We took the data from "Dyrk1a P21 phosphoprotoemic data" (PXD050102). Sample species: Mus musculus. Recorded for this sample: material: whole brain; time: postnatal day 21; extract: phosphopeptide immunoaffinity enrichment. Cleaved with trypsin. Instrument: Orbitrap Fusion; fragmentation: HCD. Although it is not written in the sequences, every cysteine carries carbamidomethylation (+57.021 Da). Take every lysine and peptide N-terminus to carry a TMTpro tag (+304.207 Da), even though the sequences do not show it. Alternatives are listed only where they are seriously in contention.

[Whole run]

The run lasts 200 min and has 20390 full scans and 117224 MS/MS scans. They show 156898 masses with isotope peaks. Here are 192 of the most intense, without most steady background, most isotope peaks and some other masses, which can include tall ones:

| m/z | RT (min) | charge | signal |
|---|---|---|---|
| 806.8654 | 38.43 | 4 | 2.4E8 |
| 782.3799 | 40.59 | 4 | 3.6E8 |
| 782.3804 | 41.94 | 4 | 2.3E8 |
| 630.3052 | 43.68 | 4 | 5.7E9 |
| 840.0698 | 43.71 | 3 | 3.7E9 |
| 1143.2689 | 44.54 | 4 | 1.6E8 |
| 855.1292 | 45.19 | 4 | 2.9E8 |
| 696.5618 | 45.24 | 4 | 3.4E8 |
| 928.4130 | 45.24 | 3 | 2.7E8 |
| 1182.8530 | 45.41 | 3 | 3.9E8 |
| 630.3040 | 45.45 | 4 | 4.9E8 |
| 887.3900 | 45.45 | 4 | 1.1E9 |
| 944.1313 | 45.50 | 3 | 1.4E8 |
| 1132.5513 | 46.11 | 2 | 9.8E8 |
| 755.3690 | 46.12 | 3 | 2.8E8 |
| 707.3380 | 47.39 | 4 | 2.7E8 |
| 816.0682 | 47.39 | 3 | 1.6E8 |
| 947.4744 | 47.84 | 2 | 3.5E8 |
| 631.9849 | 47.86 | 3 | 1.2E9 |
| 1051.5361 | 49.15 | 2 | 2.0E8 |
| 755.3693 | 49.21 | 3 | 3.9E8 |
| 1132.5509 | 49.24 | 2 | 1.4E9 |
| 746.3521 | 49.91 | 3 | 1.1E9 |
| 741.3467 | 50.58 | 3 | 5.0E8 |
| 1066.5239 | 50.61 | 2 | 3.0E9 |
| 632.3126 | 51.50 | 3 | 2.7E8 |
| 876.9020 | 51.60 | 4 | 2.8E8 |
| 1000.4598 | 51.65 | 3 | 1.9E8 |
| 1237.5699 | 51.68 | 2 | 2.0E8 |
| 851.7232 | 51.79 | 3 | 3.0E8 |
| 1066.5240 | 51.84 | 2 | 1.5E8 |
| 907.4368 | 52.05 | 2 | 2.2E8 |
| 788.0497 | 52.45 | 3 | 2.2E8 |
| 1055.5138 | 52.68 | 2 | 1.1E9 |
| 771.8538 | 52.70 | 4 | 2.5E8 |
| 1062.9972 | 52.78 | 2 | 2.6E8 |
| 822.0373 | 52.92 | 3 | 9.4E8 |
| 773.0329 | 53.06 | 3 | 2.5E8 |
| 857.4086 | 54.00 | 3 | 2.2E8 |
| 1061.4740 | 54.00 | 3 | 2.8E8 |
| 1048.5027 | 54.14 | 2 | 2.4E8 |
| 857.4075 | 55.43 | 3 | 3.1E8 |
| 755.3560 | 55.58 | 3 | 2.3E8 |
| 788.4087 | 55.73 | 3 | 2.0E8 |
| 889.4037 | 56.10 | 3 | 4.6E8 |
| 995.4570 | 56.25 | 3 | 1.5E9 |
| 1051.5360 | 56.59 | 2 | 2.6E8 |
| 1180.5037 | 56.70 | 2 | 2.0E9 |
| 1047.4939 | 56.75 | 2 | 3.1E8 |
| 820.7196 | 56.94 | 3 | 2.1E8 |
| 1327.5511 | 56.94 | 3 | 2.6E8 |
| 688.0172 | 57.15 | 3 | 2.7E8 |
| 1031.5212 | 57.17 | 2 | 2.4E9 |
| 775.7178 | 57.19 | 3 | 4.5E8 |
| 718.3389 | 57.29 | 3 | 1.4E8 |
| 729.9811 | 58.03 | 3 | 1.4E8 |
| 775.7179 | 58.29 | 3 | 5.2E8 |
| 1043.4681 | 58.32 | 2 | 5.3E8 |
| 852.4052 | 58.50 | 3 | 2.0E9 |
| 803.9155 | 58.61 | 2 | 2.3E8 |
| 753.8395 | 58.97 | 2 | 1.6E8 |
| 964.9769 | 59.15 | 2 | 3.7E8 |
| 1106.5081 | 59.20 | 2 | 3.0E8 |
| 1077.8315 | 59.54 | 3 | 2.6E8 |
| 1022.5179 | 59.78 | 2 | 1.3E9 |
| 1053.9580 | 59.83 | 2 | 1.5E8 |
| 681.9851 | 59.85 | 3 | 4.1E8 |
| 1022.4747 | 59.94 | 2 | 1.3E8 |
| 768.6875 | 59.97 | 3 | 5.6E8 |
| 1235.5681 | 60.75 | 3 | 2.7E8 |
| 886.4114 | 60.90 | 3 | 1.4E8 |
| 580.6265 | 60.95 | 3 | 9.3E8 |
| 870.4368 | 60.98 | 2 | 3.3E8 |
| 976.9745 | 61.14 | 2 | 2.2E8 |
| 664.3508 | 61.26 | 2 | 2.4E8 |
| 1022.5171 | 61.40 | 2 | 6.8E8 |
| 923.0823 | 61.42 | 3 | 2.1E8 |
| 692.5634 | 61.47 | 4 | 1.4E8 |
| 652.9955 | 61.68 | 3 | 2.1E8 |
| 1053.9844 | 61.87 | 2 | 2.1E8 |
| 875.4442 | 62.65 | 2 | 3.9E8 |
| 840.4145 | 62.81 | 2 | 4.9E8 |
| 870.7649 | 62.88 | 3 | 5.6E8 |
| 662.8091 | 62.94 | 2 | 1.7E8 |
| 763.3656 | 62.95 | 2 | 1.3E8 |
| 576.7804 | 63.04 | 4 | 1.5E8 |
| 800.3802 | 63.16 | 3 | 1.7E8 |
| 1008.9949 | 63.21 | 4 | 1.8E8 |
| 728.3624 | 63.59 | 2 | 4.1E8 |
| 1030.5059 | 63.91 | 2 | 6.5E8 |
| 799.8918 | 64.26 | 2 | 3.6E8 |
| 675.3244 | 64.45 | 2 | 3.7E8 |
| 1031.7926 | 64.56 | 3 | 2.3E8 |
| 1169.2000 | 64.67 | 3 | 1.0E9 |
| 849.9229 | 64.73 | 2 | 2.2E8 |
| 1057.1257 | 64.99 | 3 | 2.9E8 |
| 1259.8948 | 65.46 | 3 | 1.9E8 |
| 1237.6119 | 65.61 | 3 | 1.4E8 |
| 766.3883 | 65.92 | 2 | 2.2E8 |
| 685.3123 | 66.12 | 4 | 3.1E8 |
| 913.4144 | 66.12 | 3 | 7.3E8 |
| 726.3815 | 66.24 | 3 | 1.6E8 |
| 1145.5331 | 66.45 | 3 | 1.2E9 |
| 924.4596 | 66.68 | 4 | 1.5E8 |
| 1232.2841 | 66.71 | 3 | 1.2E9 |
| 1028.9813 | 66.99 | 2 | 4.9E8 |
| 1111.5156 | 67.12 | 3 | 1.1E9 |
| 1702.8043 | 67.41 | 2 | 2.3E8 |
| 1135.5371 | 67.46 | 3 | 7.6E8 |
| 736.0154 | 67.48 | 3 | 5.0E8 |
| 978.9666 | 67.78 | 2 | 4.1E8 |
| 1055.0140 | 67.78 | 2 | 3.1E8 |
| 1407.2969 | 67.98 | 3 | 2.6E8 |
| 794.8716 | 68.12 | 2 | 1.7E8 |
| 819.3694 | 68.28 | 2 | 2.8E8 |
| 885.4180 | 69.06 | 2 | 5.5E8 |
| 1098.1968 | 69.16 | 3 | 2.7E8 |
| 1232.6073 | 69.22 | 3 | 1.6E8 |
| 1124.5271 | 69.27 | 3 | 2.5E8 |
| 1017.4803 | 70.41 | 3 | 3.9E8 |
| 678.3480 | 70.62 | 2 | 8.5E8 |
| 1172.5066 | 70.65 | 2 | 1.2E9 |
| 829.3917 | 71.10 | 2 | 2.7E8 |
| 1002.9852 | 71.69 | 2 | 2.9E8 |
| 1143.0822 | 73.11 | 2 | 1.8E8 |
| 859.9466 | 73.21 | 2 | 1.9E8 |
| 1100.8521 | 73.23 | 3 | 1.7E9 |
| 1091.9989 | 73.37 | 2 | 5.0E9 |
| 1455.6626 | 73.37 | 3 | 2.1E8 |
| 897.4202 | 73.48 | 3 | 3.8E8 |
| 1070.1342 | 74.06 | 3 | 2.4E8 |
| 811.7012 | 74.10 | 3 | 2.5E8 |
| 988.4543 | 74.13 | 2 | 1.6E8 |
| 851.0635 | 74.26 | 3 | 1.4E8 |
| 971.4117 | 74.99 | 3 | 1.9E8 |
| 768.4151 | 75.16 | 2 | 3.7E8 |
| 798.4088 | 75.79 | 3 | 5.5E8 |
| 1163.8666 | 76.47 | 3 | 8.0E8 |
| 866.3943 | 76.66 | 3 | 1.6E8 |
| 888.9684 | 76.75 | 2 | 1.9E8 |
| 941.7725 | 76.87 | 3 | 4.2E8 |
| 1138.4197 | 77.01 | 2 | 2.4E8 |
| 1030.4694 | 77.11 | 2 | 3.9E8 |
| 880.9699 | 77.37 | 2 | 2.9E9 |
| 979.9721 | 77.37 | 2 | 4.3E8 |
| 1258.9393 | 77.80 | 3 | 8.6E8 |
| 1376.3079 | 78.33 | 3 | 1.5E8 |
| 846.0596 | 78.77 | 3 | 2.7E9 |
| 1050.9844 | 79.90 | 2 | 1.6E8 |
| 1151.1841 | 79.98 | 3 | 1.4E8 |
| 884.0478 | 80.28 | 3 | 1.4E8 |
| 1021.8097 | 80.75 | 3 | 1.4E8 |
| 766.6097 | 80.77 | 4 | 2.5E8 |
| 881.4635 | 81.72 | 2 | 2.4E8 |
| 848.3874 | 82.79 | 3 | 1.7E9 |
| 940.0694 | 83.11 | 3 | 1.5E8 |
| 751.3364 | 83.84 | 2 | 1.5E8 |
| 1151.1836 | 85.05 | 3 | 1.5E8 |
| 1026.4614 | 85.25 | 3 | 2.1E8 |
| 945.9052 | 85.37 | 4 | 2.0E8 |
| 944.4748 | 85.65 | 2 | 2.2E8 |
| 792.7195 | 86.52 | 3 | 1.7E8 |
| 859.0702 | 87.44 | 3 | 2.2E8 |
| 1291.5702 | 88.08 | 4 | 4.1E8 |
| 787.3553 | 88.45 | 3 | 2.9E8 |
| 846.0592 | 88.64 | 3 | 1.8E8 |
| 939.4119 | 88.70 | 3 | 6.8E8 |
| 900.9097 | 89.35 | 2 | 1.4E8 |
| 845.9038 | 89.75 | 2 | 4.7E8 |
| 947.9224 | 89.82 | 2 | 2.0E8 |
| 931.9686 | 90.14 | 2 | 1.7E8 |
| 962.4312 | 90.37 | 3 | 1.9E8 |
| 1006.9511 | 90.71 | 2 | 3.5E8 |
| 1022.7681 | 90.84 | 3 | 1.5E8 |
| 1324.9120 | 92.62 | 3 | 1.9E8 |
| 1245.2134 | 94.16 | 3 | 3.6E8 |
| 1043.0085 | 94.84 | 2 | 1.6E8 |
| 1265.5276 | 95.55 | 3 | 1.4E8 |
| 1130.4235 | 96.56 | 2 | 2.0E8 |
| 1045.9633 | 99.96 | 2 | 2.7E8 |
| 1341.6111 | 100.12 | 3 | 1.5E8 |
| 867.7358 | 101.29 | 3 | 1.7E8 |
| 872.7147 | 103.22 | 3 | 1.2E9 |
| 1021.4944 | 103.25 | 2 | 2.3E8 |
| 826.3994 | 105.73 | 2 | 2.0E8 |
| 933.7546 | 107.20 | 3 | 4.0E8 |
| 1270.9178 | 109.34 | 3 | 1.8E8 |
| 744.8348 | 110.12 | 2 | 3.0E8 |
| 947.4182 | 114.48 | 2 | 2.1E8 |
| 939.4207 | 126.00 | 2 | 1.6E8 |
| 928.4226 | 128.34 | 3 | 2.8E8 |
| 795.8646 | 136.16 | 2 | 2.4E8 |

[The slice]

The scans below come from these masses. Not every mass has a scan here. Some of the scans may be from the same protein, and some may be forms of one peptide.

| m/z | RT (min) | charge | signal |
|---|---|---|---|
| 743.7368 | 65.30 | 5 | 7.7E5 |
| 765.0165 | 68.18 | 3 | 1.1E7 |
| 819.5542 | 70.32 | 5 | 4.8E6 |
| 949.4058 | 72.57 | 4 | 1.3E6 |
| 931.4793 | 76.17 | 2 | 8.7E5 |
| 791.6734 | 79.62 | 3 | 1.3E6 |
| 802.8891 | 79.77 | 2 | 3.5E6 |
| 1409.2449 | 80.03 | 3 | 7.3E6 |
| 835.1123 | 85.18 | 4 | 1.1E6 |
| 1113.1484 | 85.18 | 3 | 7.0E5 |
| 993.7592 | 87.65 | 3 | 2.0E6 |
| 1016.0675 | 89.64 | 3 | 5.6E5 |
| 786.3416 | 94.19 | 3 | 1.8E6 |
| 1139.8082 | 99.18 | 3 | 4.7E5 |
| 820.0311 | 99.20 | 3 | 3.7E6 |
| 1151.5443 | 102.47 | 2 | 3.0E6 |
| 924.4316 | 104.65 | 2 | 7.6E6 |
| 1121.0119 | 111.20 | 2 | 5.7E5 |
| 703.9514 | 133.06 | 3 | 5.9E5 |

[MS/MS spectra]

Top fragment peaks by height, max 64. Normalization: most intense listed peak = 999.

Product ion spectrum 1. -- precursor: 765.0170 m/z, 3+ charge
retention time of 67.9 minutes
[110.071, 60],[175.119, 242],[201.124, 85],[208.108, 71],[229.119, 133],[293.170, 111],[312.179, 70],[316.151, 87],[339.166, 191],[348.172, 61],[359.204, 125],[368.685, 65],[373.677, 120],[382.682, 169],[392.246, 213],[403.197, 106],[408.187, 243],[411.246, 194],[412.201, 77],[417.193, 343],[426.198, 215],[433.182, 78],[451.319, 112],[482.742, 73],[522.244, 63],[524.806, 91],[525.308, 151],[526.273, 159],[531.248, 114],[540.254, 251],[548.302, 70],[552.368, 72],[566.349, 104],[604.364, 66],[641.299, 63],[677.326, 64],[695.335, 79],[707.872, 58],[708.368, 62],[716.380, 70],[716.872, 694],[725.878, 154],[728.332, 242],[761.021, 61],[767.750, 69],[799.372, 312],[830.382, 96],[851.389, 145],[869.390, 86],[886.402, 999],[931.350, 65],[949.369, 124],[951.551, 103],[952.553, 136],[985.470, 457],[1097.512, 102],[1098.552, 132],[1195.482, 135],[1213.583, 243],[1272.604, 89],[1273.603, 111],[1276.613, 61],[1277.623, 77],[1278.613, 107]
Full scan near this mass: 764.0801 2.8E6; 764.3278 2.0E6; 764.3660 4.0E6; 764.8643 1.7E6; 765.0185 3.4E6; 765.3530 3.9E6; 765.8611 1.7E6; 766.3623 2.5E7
Candidates:
1) SS(ph)SM(ox)SSIDLVSASDDVHR, 0.50
2) SSS(ph)M(ox)SSIDLVSASDDVHR, 0.45
Fragment annotation (top candidate): H immonium = 110.071; y1+ = 175.119; int SI = 201.124; int ID = 229.119; y2+ = 312.179; int SID = 316.151; b1+ = 392.246; y3+ = 411.246; y4+ = 526.273; a2+ = 531.248; b3-H3PO4+ = 548.302; y5+ = 641.299; b4-H3PO4+ = 695.335; y6+ = 728.332; y7+ = 799.372; y8+ = 886.402; b6-H2O+ = 949.369; y9+ = 985.470; b8-H3PO4+ = 1097.512; y10+ = 1098.552; b8+ = 1195.482; y11+ = 1213.583

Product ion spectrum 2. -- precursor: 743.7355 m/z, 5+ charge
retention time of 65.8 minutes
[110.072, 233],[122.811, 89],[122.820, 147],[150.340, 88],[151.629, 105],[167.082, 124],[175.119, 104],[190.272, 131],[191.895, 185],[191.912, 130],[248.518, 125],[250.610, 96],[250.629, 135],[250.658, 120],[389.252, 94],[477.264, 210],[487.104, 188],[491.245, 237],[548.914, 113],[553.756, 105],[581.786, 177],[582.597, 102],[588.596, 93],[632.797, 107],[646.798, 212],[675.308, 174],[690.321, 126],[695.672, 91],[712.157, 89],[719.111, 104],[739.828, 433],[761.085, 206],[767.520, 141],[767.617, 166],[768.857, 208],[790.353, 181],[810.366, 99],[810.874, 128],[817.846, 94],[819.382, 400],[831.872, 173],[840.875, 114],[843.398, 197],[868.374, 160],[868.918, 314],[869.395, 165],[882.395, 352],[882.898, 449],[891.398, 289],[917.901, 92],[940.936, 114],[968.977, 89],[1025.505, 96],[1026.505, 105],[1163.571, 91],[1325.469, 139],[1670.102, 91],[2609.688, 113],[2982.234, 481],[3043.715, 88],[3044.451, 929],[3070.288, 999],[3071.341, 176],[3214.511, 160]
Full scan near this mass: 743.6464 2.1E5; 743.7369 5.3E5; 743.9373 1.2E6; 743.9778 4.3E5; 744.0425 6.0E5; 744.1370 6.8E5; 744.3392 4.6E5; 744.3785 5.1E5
Candidates:
1) GDERDDNWGETTTVVTGTSEHS(ph)ISHDDLTR, 0.95
Fragment annotation: H immonium = 110.072; y1+ = 175.119; y3+ = 389.252; b2+ = 477.264; b7++ = 553.756; y10-H3PO4++ = 581.786; b8++ = 646.798; b9++ = 675.308; b10++ = 739.828; y14-H3PO4++ = 768.857; b11++ = 790.353; y14++ = 817.846; y15-H3PO4++ = 819.382; b12-H2O++ = 831.872; b12++ = 840.875; y7+ = 843.398; y15++ = 868.374; y16-H3PO4++ = 868.918; b13-H2O++ = 882.395; b13-H2O++ isotope = 882.898; b13++ = 891.398; y16++ = 917.901; b14++ = 940.936; y18-H3PO4++ = 968.977; y9-H3PO4+ = 1025.505; y9-H3PO4+ isotope = 1026.505

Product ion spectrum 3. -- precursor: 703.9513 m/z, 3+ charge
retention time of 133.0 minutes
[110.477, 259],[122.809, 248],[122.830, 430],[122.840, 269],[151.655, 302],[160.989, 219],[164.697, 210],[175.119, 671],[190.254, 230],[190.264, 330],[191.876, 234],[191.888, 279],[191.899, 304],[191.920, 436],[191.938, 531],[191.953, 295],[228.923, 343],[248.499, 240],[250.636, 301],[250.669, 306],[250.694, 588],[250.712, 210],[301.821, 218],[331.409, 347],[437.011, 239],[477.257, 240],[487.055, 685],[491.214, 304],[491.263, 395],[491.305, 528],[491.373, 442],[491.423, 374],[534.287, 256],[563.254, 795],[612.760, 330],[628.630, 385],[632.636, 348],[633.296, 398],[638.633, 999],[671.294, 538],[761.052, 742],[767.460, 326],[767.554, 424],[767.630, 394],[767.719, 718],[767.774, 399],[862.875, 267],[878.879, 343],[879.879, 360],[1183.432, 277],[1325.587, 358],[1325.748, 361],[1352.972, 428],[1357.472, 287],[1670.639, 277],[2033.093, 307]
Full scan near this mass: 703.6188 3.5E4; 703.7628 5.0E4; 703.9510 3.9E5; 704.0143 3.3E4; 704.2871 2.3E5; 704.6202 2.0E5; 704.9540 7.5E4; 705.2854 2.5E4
Candidates: unidentified

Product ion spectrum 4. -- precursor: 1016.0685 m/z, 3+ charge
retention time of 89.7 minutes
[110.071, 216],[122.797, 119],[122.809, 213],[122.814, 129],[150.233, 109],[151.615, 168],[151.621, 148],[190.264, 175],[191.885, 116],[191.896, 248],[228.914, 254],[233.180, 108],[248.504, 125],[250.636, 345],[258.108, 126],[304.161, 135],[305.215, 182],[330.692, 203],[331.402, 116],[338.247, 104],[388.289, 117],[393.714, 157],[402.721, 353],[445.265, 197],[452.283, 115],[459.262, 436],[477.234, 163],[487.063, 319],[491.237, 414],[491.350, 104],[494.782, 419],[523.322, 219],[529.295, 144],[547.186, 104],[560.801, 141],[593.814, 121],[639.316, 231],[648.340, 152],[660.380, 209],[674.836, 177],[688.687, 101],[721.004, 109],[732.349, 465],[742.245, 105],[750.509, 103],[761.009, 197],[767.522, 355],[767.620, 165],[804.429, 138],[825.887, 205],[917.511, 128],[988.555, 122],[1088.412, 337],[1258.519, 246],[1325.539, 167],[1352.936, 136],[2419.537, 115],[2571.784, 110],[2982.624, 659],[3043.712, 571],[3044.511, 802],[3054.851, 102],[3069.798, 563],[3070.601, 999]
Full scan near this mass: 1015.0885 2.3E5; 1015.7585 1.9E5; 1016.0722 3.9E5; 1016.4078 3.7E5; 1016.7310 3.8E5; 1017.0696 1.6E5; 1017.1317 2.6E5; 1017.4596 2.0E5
Candidates:
1) FAHSGLACEADEGLGEEEDS(ph)SS(ph)ER, 0.40
2) FAHSGLACEADEGLGEEEDSS(ph)S(ph)ER, 0.30
3) FAHSGLACEADEGLGEEEDS(ph)S(ph)SER, 0.20
Fragment annotation (top candidate): H immonium = 110.071; y2+ = 304.161; tag ion = 305.215; b3++ = 330.692; b5-H2O++ = 393.714; b5++ = 402.721; b1+ = 452.283; b6++ = 459.262; b7++ = 494.782; b2+ = 523.322; b9++ = 639.316; b3+ = 660.380; b10++ = 674.836; b11++ = 732.349; y6-H3PO4+ = 742.245; b5+ = 804.429; b6+ = 917.511; b7+ = 988.555

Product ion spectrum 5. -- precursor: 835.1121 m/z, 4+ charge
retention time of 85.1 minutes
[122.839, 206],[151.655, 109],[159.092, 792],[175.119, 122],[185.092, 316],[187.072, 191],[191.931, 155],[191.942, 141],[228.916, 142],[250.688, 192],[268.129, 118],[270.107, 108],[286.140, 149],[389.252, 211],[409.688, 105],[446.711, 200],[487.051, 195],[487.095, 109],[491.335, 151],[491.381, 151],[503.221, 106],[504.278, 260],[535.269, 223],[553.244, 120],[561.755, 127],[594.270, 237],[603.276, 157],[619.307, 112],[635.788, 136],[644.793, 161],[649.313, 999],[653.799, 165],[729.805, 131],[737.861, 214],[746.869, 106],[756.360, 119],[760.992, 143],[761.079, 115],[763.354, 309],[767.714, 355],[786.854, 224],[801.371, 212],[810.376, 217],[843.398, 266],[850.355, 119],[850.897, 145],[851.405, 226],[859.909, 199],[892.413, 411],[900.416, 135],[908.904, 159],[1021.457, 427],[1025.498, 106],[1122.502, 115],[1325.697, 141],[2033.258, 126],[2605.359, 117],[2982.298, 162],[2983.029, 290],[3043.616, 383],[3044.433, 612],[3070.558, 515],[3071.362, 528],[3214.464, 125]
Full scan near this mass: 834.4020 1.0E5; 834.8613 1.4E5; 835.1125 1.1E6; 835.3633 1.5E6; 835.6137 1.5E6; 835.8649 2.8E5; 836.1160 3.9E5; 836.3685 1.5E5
Relative to scan 2, this peptide measures about 377.22 Da lighter. Recurring here: scan 2's y1+, y3+ and y7+.
Candidates:
1) DDNWGETTTVVTGTS(ph)EHS(ph)ISHDDLTR, 0.85
2) DDNWGETT(ph)TVVTGTSEHS(ph)ISHDDLTR, 0.05
Fragment annotation (top candidate): W immonium = 159.092; y1+ = 175.119; y3+ = 389.252; y4+ = 504.278; b2+ = 535.269; y5+ = 619.307; b3+ = 649.313; y12-H3PO4++ = 729.805; y6+ = 756.360; y7+ = 843.398; b5+ = 892.413; y16-H3PO4++ = 908.904; b6+ = 1021.457; y9-H3PO4+ = 1025.498; b7+ = 1122.502

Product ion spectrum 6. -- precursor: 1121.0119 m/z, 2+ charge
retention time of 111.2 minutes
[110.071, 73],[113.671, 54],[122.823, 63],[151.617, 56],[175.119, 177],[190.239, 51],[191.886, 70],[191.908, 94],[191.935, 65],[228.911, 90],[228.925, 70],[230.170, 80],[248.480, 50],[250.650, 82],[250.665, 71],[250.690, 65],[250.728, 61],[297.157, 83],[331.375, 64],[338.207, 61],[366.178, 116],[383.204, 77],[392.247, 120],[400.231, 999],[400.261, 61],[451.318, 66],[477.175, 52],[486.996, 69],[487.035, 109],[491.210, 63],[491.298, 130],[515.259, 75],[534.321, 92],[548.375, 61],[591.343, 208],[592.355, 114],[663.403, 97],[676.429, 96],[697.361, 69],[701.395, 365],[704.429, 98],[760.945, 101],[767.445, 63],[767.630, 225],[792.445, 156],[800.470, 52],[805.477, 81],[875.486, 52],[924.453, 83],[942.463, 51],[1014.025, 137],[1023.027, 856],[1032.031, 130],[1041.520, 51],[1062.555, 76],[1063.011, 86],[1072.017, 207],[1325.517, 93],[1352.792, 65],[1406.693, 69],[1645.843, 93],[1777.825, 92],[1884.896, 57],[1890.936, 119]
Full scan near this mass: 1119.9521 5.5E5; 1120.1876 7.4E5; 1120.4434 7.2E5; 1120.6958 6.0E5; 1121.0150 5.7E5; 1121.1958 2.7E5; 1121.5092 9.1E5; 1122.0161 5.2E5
Candidates:
1) SSLAET(ph)LDSTGS(ph)LDPQR, 0.55
2) SSLAET(ph)LDS(ph)TGSLDPQR, 0.30
3) SSLAET(ph)LDST(ph)GSLDPQR, 0.10
Fragment annotation (top candidate): y1+ = 175.119; y3-NH3+ = 383.204; b1+ = 392.247; y3+ = 400.231; y4+ = 515.259; b4+ = 663.403; y6-H3PO4+ = 697.361; b5+ = 792.445; b6-H3PO4+ = 875.486; y9-H3PO4+ = 942.463; prec-H3PO4++ = 1072.017

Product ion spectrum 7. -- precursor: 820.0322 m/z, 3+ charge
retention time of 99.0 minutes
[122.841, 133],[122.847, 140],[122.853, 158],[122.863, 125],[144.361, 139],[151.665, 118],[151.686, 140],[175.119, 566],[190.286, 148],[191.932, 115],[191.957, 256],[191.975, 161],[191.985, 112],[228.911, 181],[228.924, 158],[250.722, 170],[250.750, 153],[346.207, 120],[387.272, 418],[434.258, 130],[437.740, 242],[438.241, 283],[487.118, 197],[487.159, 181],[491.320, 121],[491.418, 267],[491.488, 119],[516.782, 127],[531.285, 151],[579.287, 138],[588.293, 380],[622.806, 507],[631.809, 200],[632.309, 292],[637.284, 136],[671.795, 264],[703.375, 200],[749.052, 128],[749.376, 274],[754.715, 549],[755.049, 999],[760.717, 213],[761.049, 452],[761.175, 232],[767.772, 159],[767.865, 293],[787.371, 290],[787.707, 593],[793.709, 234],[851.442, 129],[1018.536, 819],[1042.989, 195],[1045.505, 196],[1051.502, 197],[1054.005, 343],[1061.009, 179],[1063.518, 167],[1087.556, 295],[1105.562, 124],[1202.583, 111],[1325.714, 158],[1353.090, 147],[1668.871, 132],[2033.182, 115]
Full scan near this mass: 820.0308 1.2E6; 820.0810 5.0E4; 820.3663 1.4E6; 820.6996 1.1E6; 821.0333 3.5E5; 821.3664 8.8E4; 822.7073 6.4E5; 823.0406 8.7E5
Candidates:
1) ETRNS(ph)WDS(ph)PAFSNDVIR, 0.95
Fragment annotation: y1+ = 175.119; b3++ = 346.207; y3+ = 387.272; b1+ = 434.258; b5-H3PO4++ = 437.740; b7-H3PO4++ = 588.293; b7++ = 637.284; b8-H3PO4++ = 671.795; y6+ = 703.375; prec-H3PO4+++ = 787.371; prec-H3PO4+++ isotope = 787.707; y9+ = 1018.536; y10-H3PO4+ = 1087.556; y11-H3PO4+ = 1202.583

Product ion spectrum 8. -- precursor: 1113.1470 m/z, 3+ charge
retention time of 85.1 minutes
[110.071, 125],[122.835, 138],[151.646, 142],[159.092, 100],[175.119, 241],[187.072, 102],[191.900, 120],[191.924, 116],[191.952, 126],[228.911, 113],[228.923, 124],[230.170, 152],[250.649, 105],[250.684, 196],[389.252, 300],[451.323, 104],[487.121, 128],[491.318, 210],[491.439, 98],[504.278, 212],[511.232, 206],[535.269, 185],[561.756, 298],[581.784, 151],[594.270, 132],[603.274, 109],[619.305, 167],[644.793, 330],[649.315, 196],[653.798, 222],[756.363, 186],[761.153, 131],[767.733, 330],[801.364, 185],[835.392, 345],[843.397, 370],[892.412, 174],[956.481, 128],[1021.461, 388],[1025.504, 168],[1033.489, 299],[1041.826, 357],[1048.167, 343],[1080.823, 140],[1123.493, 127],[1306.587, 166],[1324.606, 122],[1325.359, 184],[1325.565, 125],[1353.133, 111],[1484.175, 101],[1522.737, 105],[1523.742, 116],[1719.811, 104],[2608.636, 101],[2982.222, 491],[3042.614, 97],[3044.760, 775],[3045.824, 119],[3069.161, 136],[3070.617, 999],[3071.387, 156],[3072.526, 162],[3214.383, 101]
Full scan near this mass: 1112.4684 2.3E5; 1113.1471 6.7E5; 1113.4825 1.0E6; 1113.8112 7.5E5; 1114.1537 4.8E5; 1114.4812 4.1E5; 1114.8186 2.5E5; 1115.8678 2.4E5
The same neutral mass as scan 5, at another charge and at about the same time. The peaks in common include that scan's b5+, b6+, y1+, y3+, y4+, y5+, y6+ and y7+.
Candidates:
1) DDNWGETTTVVTGTS(ph)EHS(ph)ISHDDLTR, 0.60
2) DDNWGETTTVVTGT(ph)SEHS(ph)ISHDDLTR, 0.20
3) DDNWGETTTVVT(ph)GTSEHS(ph)ISHDDLTR, 0.10
Fragment annotation (top candidate): H immonium = 110.071; W immonium = 159.092; y1+ = 175.119; y3+ = 389.252; y4+ = 504.278; b2+ = 535.269; y10-H3PO4++ = 581.784; y5+ = 619.305; b3+ = 649.315; y6+ = 756.363; b4+ = 835.392; y7+ = 843.397; b5+ = 892.412; y8+ = 956.481; b6+ = 1021.461; y9-H3PO4+ = 1025.504; b9-H2O+ = 1306.587; b9+ = 1324.606; b11+ = 1522.737; b11+ isotope = 1523.742

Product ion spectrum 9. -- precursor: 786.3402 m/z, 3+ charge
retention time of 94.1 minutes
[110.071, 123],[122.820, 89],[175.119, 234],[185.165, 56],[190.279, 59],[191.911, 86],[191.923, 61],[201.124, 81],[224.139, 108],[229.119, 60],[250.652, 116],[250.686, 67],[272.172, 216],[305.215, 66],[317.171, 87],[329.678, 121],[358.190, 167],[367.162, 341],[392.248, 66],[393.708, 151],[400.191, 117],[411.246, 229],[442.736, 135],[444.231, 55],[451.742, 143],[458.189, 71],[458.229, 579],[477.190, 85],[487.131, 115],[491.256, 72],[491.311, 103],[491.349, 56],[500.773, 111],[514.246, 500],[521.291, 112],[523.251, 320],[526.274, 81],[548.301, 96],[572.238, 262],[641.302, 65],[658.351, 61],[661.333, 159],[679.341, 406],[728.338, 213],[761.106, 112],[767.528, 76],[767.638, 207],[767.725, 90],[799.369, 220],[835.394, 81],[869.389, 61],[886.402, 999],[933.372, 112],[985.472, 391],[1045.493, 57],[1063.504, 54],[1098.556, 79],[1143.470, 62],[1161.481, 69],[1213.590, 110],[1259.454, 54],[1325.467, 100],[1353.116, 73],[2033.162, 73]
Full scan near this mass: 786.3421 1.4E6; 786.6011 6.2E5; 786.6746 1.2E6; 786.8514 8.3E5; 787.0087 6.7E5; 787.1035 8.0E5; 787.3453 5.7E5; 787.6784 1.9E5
Candidates:
1) SSS(ph)MSS(ph)IDLVSASDDVHR, 0.30
2) SS(ph)SMSS(ph)IDLVSASDDVHR, 0.20
3) SSS(ph)MS(ph)SIDLVSASDDVHR, 0.20
4) SS(ph)SMS(ph)SIDLVSASDDVHR, 0.15
Fragment annotation (top candidate): H immonium = 110.071; y1+ = 175.119; tag ion = 305.215; b1+ = 392.248; y7++ = 400.191; y3+ = 411.246; y4+ = 526.274; b3-H3PO4+ = 548.301; y5+ = 641.302; b4-H3PO4+ = 679.341; y6+ = 728.338; y7+ = 799.369; y8+ = 886.402; b6-H3PO4+ = 933.372; y9+ = 985.472; y10+ = 1098.556; b8-H3PO4+ = 1161.481; y11+ = 1213.590; b8+ = 1259.454

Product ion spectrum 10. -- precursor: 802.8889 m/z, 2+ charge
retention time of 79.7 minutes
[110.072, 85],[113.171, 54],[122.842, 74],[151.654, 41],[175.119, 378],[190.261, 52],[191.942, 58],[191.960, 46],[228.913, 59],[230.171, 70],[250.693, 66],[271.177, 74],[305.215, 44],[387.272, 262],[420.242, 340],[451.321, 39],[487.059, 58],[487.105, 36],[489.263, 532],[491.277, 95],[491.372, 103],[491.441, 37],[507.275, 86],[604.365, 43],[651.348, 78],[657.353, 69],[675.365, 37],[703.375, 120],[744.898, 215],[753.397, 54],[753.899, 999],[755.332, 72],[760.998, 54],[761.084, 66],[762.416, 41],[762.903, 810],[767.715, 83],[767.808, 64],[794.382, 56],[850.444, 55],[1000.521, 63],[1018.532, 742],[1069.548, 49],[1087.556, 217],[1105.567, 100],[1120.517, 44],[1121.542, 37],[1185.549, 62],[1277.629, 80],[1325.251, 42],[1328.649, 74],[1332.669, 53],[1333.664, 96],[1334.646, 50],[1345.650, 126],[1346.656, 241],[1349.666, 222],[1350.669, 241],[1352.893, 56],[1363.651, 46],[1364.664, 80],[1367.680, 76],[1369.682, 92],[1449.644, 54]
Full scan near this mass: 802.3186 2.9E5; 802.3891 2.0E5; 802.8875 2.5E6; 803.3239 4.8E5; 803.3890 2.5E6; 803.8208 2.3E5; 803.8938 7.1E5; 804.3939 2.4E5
Compared with scan 7, this peptide measures about 853.31 Da lighter. The peaks in common include scan 7's y1+, y3+, y6+ and y9+.
Candidates:
1) DS(ph)PAFSNDVIR, 0.99
Fragment annotation: y1+ = 175.119; y2-NH3+ = 271.177; tag ion = 305.215; y3+ = 387.272; b1+ = 420.242; b2-H3PO4+ = 489.263; b4-H3PO4+ = 657.353; y6+ = 703.375; prec-H3PO4++ = 753.899; b4+ = 755.332; y7+ = 850.444; y9-H2O+ = 1000.521; y9+ = 1018.532; y10-H3PO4+ = 1087.556; b8-H3PO4+ = 1120.517; b10-H3PO4+ = 1332.669

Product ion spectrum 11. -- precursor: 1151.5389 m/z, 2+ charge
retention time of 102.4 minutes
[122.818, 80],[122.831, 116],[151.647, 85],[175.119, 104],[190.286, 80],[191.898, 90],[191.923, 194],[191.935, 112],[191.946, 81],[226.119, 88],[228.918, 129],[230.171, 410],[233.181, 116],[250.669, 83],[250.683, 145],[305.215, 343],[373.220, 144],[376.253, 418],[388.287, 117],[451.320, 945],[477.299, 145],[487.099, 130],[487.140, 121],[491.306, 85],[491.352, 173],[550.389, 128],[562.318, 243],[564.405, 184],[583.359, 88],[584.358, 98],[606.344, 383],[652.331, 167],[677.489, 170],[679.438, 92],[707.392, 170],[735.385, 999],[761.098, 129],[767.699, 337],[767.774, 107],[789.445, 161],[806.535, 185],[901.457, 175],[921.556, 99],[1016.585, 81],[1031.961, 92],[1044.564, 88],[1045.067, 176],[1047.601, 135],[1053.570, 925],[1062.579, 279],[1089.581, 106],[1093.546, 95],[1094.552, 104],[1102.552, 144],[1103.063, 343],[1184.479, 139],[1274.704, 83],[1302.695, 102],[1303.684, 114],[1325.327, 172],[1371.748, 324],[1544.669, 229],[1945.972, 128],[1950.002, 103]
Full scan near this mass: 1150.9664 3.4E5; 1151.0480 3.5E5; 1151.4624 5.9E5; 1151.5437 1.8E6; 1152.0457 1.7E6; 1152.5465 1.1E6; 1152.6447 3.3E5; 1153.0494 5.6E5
Candidates:
1) ATEEPS(ph)GTGS(ph)DELIK, 0.75
2) ATEEPSGT(ph)GS(ph)DELIK, 0.20
3) ATEEPS(ph)GT(ph)GSDELIK, 0.05
Fragment annotation (top candidate): tag ion = 305.215; b1+ = 376.253; y1+ = 451.320; b2+ = 477.299; y2+ = 564.405; b3+ = 606.344; y9++ = 652.331; y3+ = 677.489; a4+ = 707.392; b4+ = 735.385; y4+ = 806.535; b6-H3PO4+ = 901.457; y5+ = 921.556; y7-H3PO4+ = 1047.601; prec-H3PO4++ = 1102.552; prec-H3PO4++ isotope = 1103.063

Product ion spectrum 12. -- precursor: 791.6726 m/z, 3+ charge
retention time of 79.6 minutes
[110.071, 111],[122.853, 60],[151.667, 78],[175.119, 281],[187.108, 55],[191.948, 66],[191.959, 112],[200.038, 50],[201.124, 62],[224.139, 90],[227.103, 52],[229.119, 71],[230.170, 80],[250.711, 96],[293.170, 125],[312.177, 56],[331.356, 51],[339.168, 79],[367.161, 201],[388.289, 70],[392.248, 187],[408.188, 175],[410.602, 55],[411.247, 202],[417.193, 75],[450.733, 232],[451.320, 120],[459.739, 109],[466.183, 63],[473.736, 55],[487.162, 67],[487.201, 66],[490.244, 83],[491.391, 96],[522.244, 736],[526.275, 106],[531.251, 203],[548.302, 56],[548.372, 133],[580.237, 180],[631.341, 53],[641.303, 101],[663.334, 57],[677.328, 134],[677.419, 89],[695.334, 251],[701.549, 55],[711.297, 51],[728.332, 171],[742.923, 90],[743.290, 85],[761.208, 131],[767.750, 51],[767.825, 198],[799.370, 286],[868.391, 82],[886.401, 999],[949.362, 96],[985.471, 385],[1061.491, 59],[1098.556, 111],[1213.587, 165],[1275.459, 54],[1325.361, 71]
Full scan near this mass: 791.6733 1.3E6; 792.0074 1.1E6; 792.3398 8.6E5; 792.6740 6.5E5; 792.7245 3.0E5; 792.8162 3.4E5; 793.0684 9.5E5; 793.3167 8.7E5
Candidates:
1) SSS(ph)M(ox)SS(ph)IDLVSASDDVHR, 0.25
2) SSS(ph)M(ox)S(ph)SIDLVSASDDVHR, 0.20
3) SS(ph)SM(ox)SS(ph)IDLVSASDDVHR, 0.20
4) SSSM(ox)S(ph)S(ph)IDLVSASDDVHR, 0.20
Fragment annotation (top candidate): H immonium = 110.071; y1+ = 175.119; int VS = 187.108; int ID-CO = 201.124; int ID = 229.119; y2+ = 312.177; b1+ = 392.248; y3+ = 411.247; y4+ = 526.275; b3-H3PO4+ = 548.302; y5+ = 641.303; b4-H3PO4+ = 695.334; y6+ = 728.332; y7+ = 799.370; y8-H2O+ = 868.391; y8+ = 886.401; b6-H3PO4+ = 949.362; y9+ = 985.471; y10+ = 1098.556; y11+ = 1213.587; b8+ = 1275.459

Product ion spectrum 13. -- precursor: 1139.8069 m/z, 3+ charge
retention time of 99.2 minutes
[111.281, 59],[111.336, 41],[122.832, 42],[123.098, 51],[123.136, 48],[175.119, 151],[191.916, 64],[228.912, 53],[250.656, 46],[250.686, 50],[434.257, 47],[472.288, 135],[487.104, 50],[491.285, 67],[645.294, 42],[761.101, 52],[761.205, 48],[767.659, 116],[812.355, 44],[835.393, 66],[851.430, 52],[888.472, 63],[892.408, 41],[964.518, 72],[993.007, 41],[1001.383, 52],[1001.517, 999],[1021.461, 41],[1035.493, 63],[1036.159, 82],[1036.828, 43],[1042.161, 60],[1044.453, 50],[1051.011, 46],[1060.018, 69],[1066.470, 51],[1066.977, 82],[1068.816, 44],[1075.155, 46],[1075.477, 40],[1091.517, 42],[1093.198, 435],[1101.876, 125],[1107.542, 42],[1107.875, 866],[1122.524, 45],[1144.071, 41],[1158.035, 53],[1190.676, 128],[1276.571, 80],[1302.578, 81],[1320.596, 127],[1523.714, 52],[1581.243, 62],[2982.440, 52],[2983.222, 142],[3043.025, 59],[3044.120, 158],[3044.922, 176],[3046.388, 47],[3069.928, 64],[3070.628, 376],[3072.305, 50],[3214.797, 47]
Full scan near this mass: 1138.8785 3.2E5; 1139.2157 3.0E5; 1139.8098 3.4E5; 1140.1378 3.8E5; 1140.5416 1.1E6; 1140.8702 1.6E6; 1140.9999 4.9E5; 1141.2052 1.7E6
Candidates: no reliable match

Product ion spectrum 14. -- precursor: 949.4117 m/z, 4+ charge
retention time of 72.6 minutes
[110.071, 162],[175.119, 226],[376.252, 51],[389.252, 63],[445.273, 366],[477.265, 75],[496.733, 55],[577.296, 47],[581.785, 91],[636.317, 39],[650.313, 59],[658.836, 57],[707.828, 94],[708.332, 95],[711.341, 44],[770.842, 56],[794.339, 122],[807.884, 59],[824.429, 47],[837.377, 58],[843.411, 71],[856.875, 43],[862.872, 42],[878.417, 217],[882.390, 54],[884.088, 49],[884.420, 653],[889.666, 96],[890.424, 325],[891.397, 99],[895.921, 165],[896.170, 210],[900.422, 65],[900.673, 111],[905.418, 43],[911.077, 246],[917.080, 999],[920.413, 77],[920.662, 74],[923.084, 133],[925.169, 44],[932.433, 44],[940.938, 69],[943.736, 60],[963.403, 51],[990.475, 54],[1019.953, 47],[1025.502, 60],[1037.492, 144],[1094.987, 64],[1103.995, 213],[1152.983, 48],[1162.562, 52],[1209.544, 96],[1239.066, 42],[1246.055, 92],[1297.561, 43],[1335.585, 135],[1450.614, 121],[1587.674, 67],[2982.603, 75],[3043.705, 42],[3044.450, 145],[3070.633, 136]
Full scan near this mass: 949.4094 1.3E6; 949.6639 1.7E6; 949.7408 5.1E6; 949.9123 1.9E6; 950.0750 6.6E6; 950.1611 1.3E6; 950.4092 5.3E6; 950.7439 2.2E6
Candidates:
1) GDERDDNWGETTTVVTGTS(ph)EHS(ph)ISHDDLTR, 0.45
2) GDERDDNWGETTTVVTGT(ph)SEHS(ph)ISHDDLTR, 0.20
3) GDERDDNWGETTTVVT(ph)GTSEHS(ph)ISHDDLTR, 0.10
4) GDERDDNWGETTTVVTGTS(ph)EHSIS(ph)HDDLTR, 0.05
Fragment annotation (top candidate): H immonium = 110.071; y1+ = 175.119; y3+ = 389.252; b2+ = 477.265; b6++ = 496.733; y10-H3PO4++ = 581.785; y7+ = 843.411; b13-H2O++ = 882.390; b13++ = 891.397; b14-NH3++ = 932.433; b14++ = 940.938; b15++ = 990.475; y9-H3PO4+ = 1025.502; y10-H3PO4+ = 1162.562; y25-H2O++ = 1450.614

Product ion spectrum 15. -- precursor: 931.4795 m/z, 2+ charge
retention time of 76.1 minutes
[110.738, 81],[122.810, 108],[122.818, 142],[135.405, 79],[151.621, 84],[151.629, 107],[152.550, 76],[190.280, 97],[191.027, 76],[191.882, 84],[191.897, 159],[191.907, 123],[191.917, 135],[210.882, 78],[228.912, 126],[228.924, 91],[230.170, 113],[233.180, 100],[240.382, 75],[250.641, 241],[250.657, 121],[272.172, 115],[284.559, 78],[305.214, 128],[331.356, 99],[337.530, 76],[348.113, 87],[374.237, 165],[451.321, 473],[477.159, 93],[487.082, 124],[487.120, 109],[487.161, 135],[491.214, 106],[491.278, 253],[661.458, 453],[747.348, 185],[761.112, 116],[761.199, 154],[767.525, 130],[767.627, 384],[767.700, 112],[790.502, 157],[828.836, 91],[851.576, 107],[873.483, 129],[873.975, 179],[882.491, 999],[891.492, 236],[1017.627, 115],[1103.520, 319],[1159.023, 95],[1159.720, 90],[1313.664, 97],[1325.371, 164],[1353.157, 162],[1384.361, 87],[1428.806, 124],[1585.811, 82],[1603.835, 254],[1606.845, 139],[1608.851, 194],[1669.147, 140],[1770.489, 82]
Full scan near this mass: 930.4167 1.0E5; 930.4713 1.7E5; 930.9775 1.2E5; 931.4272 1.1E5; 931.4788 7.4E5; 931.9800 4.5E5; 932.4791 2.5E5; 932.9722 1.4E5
Candidates: no confident match

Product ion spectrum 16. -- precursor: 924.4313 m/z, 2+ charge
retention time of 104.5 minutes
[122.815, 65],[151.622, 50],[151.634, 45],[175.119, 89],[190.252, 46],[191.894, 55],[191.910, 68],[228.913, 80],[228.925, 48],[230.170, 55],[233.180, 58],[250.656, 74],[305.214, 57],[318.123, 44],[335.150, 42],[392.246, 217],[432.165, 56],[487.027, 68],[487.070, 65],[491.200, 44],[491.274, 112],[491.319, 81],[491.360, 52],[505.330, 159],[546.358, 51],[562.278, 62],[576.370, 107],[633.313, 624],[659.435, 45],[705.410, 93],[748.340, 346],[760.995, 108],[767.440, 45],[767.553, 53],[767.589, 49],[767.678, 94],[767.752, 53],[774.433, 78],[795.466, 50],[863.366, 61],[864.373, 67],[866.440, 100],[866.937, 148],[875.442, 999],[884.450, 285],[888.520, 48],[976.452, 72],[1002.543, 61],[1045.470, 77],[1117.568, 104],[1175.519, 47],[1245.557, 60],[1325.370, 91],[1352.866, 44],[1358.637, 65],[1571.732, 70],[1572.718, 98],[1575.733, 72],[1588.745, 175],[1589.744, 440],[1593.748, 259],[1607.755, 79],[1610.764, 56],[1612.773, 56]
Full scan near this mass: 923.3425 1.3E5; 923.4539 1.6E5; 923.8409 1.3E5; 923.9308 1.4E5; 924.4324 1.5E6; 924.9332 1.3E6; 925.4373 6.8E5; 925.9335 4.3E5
Candidates:
1) SLAES(ph)IDDALNCR, 0.99
Fragment annotation: y1+ = 175.119; tag ion = 305.214; y2-NH3+ = 318.123; y2+ = 335.150; b1+ = 392.246; y3-NH3+ = 432.165; b2+ = 505.330; y4+ = 562.278; b3+ = 576.370; y5+ = 633.313; b4+ = 705.410; y6+ = 748.340; b5-H3PO4+ = 774.433; y7+ = 863.366; y7+ isotope = 864.373; prec-H3PO4++ = 875.442; y8+ = 976.452; b7-H3PO4+ = 1002.543; y9-H3PO4+ = 1045.470; b8-H3PO4+ = 1117.568; y11-H3PO4+ = 1245.557; y12-H3PO4+ = 1358.637

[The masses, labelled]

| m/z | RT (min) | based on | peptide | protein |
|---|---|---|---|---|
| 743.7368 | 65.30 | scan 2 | GDERDDNWGETTTVVTGTSEHS(ph)ISHDDLTR | Vangl2 |
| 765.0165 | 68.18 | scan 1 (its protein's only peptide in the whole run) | SS(ph)SM(ox)SSIDLVSASDDVHR (site uncertain) | Cert1 (rests on one peptide) |
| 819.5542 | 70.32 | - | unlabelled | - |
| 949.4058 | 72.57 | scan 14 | GDERDDNWGETTTVVTGTS(ph)EHS(ph)ISHDDLTR (only a guess) | Vangl2, if the peptide is right |
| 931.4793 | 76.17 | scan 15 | unlabelled | - |
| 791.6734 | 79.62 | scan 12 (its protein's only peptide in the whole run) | SSS(ph)M(ox)SS(ph)IDLVSASDDVHR (only a guess) | Cert1, if the peptide is right (rests on one peptide) |
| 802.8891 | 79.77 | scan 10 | DS(ph)PAFSNDVIR | Iqsec1 |
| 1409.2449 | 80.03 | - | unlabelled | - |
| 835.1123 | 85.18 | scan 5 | DDNWGETTTVVTGTS(ph)EHS(ph)ISHDDLTR (site uncertain) | Vangl2 |
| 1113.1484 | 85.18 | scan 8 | DDNWGETTTVVTGTS(ph)EHS(ph)ISHDDLTR (site uncertain) | Vangl2 |
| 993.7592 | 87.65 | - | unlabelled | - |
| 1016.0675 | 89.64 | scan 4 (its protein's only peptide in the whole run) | FAHSGLACEADEGLGEEEDS(ph)SS(ph)ER (site uncertain) | Fam193b (rests on one peptide) |
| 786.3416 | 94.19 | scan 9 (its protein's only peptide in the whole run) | SSS(ph)MSS(ph)IDLVSASDDVHR (site uncertain) | Cert1 (rests on one peptide) |
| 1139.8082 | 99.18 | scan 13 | unlabelled | - |
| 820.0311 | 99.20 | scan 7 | ETRNS(ph)WDS(ph)PAFSNDVIR | Iqsec1 |
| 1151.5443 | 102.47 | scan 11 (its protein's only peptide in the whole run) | ATEEPS(ph)GTGS(ph)DELIK (site uncertain) | Cavin1 (rests on one peptide) |
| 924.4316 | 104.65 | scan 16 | SLAES(ph)IDDALNCR | Iqsec1 |
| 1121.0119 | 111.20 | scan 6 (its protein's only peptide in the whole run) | SSLAET(ph)LDSTGS(ph)LDPQR (site uncertain) | Slc23a2 (rests on one peptide) |
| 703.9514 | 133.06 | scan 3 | unlabelled | - |

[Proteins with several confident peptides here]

- Scans 2, 5 and 8: 2 peptides of Vang-like protein 2 (Vangl2, Q91ZD4). These scans cover residues 61-90 of its 521 residues. Scan 14 may belong here too.
- Scans 7, 10 and 16: 3 peptides of IQ motif and SEC7 domain-containing protein 1 (Iqsec1, Q8R0S2). These scans cover residues 247-259 and 506-522 of its 961 residues.